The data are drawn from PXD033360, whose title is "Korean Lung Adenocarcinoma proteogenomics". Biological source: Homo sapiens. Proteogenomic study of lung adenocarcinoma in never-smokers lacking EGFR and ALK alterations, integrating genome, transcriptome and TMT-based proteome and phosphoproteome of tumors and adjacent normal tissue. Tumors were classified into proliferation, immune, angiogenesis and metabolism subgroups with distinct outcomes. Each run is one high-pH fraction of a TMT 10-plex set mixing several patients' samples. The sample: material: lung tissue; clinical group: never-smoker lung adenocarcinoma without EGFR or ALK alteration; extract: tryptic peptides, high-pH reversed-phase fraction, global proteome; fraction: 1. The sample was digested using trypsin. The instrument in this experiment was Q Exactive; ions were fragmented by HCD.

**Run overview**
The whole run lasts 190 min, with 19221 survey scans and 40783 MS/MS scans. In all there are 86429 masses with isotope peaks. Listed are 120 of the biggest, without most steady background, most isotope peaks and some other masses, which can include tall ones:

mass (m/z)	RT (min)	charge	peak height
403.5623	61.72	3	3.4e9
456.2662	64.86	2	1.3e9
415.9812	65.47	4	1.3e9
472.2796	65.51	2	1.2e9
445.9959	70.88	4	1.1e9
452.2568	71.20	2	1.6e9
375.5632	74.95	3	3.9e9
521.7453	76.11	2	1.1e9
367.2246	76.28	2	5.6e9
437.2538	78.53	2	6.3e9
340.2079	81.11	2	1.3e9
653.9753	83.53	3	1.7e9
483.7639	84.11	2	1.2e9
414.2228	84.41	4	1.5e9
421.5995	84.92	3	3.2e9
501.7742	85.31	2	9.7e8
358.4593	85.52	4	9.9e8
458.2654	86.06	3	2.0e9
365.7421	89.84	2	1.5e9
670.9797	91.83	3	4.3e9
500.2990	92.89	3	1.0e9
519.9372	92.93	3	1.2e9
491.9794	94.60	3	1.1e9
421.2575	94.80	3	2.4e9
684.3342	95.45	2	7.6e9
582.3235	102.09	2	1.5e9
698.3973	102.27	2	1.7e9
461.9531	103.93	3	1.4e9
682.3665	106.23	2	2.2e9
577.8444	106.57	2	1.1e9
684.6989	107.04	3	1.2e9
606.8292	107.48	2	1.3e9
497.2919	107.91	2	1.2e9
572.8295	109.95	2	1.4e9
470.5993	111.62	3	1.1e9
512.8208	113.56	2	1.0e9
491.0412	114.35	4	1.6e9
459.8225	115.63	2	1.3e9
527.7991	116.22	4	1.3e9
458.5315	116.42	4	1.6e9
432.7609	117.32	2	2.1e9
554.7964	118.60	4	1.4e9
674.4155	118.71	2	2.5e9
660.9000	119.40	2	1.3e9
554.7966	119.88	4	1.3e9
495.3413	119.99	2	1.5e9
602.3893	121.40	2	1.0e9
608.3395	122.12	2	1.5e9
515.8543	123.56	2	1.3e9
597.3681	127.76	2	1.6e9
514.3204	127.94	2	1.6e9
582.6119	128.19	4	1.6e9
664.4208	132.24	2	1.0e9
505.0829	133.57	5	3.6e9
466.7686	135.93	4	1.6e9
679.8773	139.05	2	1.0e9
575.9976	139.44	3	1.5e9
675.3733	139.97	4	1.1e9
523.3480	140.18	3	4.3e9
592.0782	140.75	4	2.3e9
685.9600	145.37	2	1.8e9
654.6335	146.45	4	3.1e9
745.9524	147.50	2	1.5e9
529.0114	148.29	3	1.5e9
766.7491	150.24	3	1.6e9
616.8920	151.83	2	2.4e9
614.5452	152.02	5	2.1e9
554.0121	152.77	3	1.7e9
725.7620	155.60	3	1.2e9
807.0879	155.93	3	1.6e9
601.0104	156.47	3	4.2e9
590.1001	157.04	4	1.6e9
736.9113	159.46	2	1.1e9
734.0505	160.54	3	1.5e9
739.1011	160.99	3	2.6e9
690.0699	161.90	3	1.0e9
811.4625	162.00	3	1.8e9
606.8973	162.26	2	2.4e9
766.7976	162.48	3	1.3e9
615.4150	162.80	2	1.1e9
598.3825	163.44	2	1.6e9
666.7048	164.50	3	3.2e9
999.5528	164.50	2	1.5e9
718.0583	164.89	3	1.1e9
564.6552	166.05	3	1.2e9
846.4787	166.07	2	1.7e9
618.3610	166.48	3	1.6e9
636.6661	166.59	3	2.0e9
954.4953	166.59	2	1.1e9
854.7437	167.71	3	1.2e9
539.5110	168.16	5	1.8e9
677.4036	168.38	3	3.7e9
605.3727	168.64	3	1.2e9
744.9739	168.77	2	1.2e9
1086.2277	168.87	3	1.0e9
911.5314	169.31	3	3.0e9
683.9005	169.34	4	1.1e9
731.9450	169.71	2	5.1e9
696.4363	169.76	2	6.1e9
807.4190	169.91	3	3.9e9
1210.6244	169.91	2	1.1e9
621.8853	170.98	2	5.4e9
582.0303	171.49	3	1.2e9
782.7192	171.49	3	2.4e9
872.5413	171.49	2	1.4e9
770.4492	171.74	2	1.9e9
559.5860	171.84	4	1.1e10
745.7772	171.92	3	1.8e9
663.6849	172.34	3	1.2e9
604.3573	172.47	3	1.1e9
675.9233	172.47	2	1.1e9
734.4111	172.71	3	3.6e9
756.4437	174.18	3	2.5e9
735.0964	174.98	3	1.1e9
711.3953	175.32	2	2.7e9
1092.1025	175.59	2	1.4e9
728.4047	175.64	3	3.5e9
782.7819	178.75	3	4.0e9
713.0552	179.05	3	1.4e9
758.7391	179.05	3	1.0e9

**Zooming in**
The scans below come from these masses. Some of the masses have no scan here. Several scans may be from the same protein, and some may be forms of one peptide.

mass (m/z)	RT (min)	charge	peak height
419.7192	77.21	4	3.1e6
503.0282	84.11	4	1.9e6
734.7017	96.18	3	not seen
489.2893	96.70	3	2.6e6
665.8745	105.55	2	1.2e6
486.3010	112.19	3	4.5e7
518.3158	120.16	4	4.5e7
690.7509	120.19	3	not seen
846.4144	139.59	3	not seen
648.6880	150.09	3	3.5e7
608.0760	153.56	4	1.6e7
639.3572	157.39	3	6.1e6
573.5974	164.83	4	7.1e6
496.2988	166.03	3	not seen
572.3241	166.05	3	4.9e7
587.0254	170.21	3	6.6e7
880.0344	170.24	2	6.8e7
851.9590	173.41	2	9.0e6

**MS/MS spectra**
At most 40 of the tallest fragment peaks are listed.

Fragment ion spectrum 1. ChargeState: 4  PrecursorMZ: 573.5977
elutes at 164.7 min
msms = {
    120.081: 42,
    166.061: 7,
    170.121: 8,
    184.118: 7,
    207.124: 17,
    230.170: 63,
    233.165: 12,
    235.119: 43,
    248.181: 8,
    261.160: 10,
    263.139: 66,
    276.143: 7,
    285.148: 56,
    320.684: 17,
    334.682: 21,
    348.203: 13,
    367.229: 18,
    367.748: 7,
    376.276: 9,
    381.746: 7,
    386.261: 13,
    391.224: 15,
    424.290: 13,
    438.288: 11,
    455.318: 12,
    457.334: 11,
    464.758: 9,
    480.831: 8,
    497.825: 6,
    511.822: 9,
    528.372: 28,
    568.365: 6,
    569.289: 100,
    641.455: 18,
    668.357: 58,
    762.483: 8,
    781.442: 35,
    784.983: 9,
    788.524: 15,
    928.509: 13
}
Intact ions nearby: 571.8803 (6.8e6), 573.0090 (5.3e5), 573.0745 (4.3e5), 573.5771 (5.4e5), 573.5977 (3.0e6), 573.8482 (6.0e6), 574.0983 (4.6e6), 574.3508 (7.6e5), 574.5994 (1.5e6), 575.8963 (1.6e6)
Matched peaks:
120.081: imm. F
184.118: b1^2
207.124: PH-CO internal
230.170: cleaved tag
233.165: LF-CO internal
235.119: PH internal
261.160: LF internal
263.139: y2
276.143: b3-H2O^2
285.148: b3^2
334.682: b4^2
348.203: PHI internal
367.229: b1
391.224: b5^2
455.318: K(tmt)P internal
457.334: VK(tmt) internal
464.758: b6^2
528.372: AVK(tmt) internal
569.289: b3
641.455: LAVK(tmt) internal
668.357: b4
781.442: b5
784.983: b10^2
928.509: b6
Peptide candidates:
1. (tmt)-HSDVLFLAVK(tmt)PHIIPF [90%]

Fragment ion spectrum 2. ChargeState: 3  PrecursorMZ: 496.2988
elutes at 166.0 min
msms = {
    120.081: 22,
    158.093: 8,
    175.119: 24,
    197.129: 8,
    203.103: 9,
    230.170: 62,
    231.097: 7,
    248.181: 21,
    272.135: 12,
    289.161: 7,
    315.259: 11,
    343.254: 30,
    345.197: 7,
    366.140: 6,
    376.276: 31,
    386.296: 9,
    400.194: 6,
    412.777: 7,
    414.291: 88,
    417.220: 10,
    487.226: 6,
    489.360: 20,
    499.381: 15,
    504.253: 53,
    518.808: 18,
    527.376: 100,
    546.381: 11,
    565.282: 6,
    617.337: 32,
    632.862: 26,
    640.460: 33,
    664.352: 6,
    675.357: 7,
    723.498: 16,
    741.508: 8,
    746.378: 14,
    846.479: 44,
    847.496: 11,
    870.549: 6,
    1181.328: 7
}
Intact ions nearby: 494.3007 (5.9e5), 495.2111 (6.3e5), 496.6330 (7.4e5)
Matched peaks:
158.093: y1-NH3
175.119: y1
203.103: TE-CO internal
230.170: cleaved tag
231.097: TE internal
272.135: y2-NH3
289.161: y2
315.259: a1
343.254: b1
386.296: a2
400.194: y3-NH3
414.291: b2
417.220: y3
487.226: y4-NH3
499.381: a3
504.253: y4
527.376: b3
617.337: y5
640.460: b4
723.498: b5-H2O
741.508: b5
746.378: y6
870.549: b6
Peptide candidates:
1. (tmt)-LALLTELSQNR [99%]

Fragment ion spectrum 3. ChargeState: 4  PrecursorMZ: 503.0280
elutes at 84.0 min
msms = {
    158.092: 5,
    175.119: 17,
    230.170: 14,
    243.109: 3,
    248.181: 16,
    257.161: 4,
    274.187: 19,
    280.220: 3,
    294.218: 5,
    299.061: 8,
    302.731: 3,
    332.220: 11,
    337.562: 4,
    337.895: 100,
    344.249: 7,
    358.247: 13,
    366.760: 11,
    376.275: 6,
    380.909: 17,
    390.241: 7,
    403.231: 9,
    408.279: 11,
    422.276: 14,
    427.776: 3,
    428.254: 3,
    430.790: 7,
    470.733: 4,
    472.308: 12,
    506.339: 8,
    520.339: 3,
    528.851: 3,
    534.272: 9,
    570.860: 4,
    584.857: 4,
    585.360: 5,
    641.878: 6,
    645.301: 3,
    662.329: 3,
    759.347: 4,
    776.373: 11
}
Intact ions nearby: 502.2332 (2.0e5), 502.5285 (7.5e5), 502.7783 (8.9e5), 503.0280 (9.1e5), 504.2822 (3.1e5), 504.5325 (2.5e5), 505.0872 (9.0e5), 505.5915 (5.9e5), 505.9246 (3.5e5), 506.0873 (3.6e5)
Matched peaks:
158.092: y1-NH3
175.119: y1
230.170: cleaved tag
257.161: y2-NH3
274.187: y2
294.218: b1^2
358.247: b2^2
403.231: y3
422.276: b3^2
534.272: y4
645.301: y5-NH3
662.329: y5
759.347: y6-NH3
776.373: y6
Peptide candidates:
1. (tmt)-K(tmt)QQM(ox)LENQMEVR as its M+1 isotope [90%]

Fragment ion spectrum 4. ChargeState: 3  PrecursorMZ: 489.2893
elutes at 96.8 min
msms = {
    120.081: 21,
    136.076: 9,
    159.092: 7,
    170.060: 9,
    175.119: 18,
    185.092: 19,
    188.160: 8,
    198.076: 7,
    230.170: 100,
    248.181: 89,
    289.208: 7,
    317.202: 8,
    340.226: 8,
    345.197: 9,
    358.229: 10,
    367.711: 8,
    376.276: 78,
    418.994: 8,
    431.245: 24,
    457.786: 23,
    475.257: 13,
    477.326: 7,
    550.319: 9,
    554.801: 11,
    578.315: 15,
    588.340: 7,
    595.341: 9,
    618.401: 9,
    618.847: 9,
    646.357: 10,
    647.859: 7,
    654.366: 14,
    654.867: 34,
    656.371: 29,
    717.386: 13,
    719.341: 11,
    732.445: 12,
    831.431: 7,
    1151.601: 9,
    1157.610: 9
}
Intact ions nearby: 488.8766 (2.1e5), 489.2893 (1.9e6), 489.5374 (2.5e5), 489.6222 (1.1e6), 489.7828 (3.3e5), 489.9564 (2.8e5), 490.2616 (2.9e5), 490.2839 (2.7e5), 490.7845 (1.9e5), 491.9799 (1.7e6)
Matched peaks:
120.081: imm. F
230.170: cleaved tag
289.208: a1
317.202: b1
367.711: b4^2
376.276: y1
431.245: b2
550.319: a3
578.315: b3
618.401: y3
717.386: b4-NH3
732.445: y4
831.431: b5-NH3
Peptide candidates:
1. (tmt)-SNFRNEIK(tmt) [99%]

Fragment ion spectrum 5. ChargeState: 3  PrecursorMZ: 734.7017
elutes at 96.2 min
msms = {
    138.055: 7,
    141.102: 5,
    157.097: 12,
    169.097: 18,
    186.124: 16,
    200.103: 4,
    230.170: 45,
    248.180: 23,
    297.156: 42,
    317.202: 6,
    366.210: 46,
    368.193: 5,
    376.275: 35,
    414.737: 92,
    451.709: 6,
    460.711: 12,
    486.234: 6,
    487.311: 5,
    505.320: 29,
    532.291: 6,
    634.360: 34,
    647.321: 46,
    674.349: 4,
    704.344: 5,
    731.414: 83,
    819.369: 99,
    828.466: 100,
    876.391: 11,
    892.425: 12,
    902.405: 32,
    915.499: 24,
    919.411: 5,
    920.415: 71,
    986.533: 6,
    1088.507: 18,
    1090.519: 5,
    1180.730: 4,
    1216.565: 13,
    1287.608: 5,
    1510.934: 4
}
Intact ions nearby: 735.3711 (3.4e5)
Matched peaks:
141.102: PA-CO internal
169.097: PA internal
200.103: AQ internal
230.170: cleaved tag
297.156: PAQ internal
317.202: b1
366.210: y4^2
368.193: PAQA internal
376.275: y1
414.737: y5^2
487.311: y2-H2O
505.320: y2
532.291: b3
634.360: y3
647.321: b4
704.344: b5
731.414: y4
819.369: b6
828.466: y5
892.425: a7
902.405: b7-H2O
915.499: y6
920.415: b7
986.533: y7
1088.507: b9
1216.565: b10
1287.608: b11
Peptide candidates:
1. (tmt)-SSQDGDTPAQASPPEEK(tmt) [99%]

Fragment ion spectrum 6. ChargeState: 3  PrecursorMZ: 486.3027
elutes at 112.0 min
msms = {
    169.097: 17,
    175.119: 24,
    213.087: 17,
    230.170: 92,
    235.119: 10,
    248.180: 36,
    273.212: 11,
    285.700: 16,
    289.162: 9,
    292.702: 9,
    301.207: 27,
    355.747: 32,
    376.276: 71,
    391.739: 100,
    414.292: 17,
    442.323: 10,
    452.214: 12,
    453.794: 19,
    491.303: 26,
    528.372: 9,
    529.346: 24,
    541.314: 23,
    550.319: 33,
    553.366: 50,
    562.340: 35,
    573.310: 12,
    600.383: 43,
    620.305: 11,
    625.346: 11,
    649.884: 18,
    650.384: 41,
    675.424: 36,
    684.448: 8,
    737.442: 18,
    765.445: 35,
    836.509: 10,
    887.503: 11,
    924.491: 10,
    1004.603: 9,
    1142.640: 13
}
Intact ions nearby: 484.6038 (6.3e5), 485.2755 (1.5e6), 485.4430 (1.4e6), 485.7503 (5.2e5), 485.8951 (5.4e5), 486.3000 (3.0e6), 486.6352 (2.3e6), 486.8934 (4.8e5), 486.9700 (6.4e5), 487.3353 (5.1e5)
Matched peaks:
213.087: PD internal
230.170: cleaved tag
273.212: a1
285.700: b3^2
301.207: b1
376.276: y1
391.739: b5^2
414.292: b2
491.303: y2
541.314: b8^2
553.366: b3-NH3
562.340: y3
675.424: y4
765.445: b5-NH3
887.503: y6
Peptide candidates:
1. (tmt)-ALRPDLADK(tmt) [99%]

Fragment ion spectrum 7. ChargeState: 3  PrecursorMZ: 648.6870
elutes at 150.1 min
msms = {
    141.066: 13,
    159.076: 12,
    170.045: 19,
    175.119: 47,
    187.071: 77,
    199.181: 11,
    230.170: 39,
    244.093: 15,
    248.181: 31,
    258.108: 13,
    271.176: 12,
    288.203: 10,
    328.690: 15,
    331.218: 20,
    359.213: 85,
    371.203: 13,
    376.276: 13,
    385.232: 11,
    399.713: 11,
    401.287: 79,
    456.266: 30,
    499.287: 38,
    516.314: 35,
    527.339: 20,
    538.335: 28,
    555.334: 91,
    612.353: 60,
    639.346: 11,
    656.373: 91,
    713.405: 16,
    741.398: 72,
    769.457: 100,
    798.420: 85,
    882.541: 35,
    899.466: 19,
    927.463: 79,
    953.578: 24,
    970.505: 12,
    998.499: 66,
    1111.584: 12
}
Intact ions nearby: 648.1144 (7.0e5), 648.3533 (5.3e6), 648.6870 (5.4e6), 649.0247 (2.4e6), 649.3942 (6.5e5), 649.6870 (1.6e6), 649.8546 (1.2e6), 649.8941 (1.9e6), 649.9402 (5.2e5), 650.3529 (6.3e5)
Matched peaks:
159.076: GE-CO internal
175.119: y1
187.071: GE internal
230.170: cleaved tag
244.093: GEG internal
258.108: GEA internal
271.176: y2-NH3
288.203: y2
331.218: a1
359.213: b1
401.287: y3
456.266: b2
499.287: y4-NH3
516.314: y4
527.339: a3
555.334: b3
612.353: b4
656.373: y6-CH4SO
713.405: a5
741.398: b5
769.457: y7-CH4SO
798.420: b6
882.541: y8-CH4SO
899.466: a7
927.463: b7
953.578: y9-CH4SO
970.505: a8
998.499: b8
1111.584: b9
Peptide candidates:
1. (tmt)-EPVGEGEALLGM(ox)DLLR [90%]

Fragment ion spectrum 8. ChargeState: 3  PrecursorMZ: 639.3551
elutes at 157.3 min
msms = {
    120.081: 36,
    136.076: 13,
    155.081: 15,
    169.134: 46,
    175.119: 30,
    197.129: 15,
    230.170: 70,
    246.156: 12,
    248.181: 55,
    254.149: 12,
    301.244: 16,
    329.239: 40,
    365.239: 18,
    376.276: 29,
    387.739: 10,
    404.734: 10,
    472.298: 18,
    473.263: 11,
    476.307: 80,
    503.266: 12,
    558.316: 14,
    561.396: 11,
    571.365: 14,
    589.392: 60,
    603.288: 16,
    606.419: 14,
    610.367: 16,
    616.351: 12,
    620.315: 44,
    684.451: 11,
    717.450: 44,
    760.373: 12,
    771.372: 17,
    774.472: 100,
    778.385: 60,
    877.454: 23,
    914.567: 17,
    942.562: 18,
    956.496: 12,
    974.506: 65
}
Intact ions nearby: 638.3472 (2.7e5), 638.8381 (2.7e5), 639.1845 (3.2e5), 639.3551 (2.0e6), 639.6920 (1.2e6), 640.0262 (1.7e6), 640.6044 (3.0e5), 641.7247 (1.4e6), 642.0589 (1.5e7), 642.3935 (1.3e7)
Matched peaks:
120.081: imm. F
155.081: GP internal
169.134: PV-CO internal
175.119: y1
197.129: PV internal
230.170: cleaved tag
254.149: PVG internal
301.244: a1
329.239: b1
476.307: b2
561.396: a3
589.392: b3
603.288: y5-NH3
620.315: y5
717.450: b4
760.373: y7-H2O
774.472: b5
778.385: y7
877.454: y8
914.567: a7
942.562: b7
956.496: y9-H2O
974.506: y9
Peptide candidates:
1. (tmt)-VFLQGPAPVGTPSFNR [99%]

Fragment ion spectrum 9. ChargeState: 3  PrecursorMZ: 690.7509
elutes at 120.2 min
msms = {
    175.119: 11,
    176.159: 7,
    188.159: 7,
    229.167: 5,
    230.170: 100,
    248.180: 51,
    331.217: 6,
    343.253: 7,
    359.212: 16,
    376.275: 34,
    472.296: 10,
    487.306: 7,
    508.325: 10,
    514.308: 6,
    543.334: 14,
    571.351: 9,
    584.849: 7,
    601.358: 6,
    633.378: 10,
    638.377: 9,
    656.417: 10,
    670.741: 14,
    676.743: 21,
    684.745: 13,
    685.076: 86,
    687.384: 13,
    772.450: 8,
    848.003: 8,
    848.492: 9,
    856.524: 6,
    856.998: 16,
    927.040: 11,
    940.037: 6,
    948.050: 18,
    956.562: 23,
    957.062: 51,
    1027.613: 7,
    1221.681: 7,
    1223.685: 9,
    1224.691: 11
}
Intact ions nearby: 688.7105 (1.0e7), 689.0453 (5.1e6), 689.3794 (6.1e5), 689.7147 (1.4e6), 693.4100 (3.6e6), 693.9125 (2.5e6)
Matched peaks:
230.170: cleaved tag
331.217: a1
359.212: b1
376.275: y1
472.296: b2
487.306: y2-H2O
508.325: y6^2
543.334: b3
571.351: y12^3
584.849: b8^2
633.378: y3
656.417: b4
684.745: precursor-H2O^3
685.076: precursor-NH3^3
772.450: y4-NH3
848.003: b12^2
856.524: y12^2
Peptide candidates:
1. (tmt)-ELALRNELIRQEK(tmt) [99%]

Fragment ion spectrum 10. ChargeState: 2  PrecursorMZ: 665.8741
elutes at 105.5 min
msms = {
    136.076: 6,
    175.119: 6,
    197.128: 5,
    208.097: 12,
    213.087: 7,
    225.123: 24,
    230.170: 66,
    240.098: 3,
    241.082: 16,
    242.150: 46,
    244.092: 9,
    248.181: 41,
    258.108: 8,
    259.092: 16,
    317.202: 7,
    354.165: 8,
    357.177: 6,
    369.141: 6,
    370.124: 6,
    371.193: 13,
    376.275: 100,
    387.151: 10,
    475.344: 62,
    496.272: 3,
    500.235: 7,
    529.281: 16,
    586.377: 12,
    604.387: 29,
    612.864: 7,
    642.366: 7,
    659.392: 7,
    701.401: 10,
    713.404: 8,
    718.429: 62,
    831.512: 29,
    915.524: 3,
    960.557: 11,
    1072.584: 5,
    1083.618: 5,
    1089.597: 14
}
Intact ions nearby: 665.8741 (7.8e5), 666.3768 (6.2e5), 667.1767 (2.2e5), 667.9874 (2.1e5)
Matched peaks:
225.123: b2-NH3
230.170: cleaved tag
240.098: QE-H2O internal
241.082: EE-H2O internal
242.150: b2
244.092: NE internal
258.108: QE internal
259.092: EE internal
354.165: b3-NH3
357.177: EIN internal
369.141: QEE-H2O internal
371.193: b3
376.275: y1
387.151: QEE internal
475.344: y2
500.235: b4
586.377: y3-H2O
604.387: y3
701.401: y4-NH3
718.429: y4
831.512: y5
960.557: y6
1089.597: y7
Peptide candidates:
1. LQEEINEVK(tmt) [99%]

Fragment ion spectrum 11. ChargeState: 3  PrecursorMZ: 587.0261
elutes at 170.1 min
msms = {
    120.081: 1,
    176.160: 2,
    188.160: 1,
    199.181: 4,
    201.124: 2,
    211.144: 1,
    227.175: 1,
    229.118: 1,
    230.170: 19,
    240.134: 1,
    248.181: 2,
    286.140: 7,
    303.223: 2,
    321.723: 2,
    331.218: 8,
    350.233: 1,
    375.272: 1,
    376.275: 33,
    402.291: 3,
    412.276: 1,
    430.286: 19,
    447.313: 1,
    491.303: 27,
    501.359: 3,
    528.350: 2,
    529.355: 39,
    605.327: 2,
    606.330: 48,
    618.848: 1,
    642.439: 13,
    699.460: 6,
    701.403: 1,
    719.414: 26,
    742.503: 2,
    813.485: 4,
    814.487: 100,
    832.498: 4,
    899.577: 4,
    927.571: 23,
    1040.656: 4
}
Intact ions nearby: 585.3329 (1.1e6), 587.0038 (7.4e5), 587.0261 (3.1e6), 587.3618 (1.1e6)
Matched peaks:
199.181: LL-CO internal
201.124: DL-CO internal
227.175: LL internal
229.118: DL internal
230.170: cleaved tag
286.140: LGD internal
303.223: a1
331.218: b1
376.275: y1
402.291: a2
412.276: b2-H2O
430.286: b2
491.303: y2
501.359: a3
529.355: b3
606.330: y3
642.439: b4
699.460: b5
701.403: y4-H2O
719.414: y4
814.487: b6
832.498: y5
899.577: a7
927.571: b7
1040.656: b8
Peptide candidates:
1. (tmt)-TVVLGDLLIDDK(tmt) [99%]

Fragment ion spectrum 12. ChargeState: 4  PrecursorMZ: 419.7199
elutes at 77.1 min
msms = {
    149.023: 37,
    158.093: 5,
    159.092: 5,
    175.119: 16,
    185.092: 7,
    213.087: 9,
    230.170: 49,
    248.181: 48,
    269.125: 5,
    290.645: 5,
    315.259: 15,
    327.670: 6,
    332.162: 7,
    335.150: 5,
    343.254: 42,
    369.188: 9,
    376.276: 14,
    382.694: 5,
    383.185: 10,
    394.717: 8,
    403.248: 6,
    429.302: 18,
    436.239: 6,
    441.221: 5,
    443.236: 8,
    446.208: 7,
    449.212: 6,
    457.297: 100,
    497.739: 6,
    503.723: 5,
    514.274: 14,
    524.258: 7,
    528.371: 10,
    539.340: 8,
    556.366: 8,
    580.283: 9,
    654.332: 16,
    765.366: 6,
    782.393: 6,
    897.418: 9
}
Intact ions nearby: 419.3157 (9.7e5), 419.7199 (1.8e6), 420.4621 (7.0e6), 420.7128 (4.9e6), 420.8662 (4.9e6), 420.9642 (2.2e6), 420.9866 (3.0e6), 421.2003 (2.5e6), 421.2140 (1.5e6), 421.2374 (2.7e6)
Matched peaks: no assignments
Peptide candidates: unassigned

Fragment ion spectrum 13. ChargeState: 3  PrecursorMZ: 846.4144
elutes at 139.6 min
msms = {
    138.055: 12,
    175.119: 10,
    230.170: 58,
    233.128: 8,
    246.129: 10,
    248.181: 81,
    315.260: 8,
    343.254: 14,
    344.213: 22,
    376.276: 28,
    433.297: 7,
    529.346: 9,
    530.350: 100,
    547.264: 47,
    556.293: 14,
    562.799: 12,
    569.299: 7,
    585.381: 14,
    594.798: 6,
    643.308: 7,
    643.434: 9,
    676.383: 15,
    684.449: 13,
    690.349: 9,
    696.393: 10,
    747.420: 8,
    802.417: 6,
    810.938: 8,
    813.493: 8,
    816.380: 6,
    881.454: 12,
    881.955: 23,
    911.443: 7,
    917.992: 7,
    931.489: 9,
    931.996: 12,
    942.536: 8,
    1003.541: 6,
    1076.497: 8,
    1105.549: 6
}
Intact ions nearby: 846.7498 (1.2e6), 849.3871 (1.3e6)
Matched peaks:
175.119: y1
230.170: cleaved tag
246.129: y3^2
315.260: a1
343.254: b1
547.264: y8^2
585.381: b3
684.449: b4
813.493: b5
816.380: y6-NH3
942.536: b6
1076.497: y8-NH3
Peptide candidates:
1. (tmt)-IIEVEEEQEDPYLNDRC(cam)R as its M+1 isotope [90%]

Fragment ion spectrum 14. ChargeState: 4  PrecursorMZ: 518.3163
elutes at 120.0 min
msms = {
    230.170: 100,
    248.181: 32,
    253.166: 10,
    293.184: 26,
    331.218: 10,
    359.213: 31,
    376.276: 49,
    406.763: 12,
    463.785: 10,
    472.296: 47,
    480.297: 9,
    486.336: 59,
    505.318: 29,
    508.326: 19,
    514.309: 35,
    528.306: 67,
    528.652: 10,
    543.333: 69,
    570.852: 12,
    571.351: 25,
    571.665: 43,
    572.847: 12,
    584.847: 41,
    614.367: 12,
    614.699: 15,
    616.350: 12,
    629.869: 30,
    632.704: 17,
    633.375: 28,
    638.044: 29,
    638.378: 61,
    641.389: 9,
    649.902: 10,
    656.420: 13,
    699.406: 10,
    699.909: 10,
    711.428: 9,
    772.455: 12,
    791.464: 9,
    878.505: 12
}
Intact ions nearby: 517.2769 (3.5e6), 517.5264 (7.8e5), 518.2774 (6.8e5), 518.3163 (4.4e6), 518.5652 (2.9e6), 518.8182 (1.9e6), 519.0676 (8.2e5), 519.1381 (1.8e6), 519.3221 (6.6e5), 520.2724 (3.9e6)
The same neutral mass as scan 9, in a different charge state and at about the same time. Recurring here: that scan's b2, b3, b4, b8^2, y1, y3, y6^2 and y12^3.
Matched peaks:
230.170: cleaved tag
253.166: y2^2
331.218: a1
359.213: b1
376.276: y1
406.763: b5^2
463.785: b6^2
472.296: b2
505.318: y2
508.326: y6^2
528.306: b7^2
543.333: b3
571.351: y12^3
572.847: y7^2
584.847: b8^2
616.350: y3-NH3
629.869: y8^2
633.375: y3
641.389: b9^2
656.420: b4
699.406: y9-NH3^2
699.909: y9-NH3^2 13C
772.455: y4-NH3
791.464: y11-NH3^2
Peptide candidates:
1. (tmt)-ELALRNELIRQEK(tmt) [99%]

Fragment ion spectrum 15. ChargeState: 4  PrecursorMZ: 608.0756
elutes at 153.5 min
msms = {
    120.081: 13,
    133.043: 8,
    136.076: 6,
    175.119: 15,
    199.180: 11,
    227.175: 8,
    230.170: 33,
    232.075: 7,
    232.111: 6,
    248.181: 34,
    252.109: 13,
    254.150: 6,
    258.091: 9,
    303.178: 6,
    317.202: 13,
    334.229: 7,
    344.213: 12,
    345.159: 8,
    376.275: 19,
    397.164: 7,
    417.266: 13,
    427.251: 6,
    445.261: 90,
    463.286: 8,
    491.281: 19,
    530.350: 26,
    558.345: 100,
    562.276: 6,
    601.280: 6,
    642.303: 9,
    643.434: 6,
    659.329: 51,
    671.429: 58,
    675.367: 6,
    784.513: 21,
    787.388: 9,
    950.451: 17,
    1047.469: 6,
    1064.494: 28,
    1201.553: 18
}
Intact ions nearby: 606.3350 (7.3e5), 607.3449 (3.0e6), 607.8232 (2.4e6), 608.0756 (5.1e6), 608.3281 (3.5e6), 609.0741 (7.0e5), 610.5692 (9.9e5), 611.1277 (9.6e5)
Matched peaks:
133.043: imm. C(cam)
136.076: imm. Y
175.119: y1
199.180: LL-CO internal
227.175: LL internal
230.170: cleaved tag
232.075: AC(cam) internal
252.109: HN internal
258.091: PC(cam) internal
303.178: y2
317.202: b1
345.159: LAC(cam) internal
397.164: C(cam)VH internal
417.266: a2
427.251: b2-H2O
445.261: b2
530.350: a3
558.345: b3
562.276: y4
601.280: y9^2
642.303: y5-NH3
643.434: a4
659.329: y5
671.429: b4
784.513: b5
787.388: y6
950.451: y7
1047.469: y8-NH3
1064.494: y8
1201.553: y9
Peptide candidates:
1. (tmt)-SQLLLLAC(cam)VHNYQPC(cam)VQR as its M+1 isotope [99%]

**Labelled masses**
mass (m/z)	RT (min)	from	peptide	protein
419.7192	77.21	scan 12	not assigned	-
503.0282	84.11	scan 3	(tmt)-K(tmt)QQM(ox)LENQMEVR as its M+1 isotope	SPTBN1
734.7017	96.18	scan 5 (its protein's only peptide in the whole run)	(tmt)-SSQDGDTPAQASPPEEK(tmt)	ARHGAP27 (rests on one peptide)
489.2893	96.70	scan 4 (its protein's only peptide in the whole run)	(tmt)-SNFRNEIK(tmt)	IGHMBP2 (rests on one peptide)
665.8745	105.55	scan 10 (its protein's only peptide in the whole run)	LQEEINEVK(tmt)	IKBIP (rests on one peptide)
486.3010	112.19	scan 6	(tmt)-ALRPDLADK(tmt)	NT5C
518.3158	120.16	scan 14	(tmt)-ELALRNELIRQEK(tmt)	SPTBN1 (or a close relative)
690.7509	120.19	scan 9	(tmt)-ELALRNELIRQEK(tmt)	SPTBN1 (or a close relative)
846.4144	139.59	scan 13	(tmt)-IIEVEEEQEDPYLNDRC(cam)R as its M+1 isotope	FBLN1
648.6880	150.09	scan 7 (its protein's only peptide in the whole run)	(tmt)-EPVGEGEALLGM(ox)DLLR	SCRN2 (rests on one peptide)
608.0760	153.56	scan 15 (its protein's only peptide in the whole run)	(tmt)-SQLLLLAC(cam)VHNYQPC(cam)VQR as its M+1 isotope	ERAP1 (rests on one peptide)
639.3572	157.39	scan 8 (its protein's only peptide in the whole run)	(tmt)-VFLQGPAPVGTPSFNR	ANKHD1 (rests on one peptide)
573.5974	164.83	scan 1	(tmt)-HSDVLFLAVK(tmt)PHIIPF	PYCR1 (or a close relative)
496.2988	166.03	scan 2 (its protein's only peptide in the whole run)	(tmt)-LALLTELSQNR	VPS8 (rests on one peptide)
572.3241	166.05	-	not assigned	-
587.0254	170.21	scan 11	(tmt)-TVVLGDLLIDDK(tmt)	NT5C
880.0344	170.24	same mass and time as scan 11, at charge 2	(tmt)-TVVLGDLLIDDK(tmt)	NT5C
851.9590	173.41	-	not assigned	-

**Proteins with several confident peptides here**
- Scans 3, 9 and 14: 2 peptides of Spectrin beta chain, non-erythrocytic 1 (SPTBN1, Q01082). These scans cover residues 407-419 and 1421-1432 of its 2364 residues. 1 of the peptides could also come from a close relative.
- Scans 6 and 11: 2 peptides of 5'(3')-deoxyribonucleotidase, cytosolic type (NT5C, Q8TCD5). These scans cover residues 52-60 and 135-146 of its 201 residues.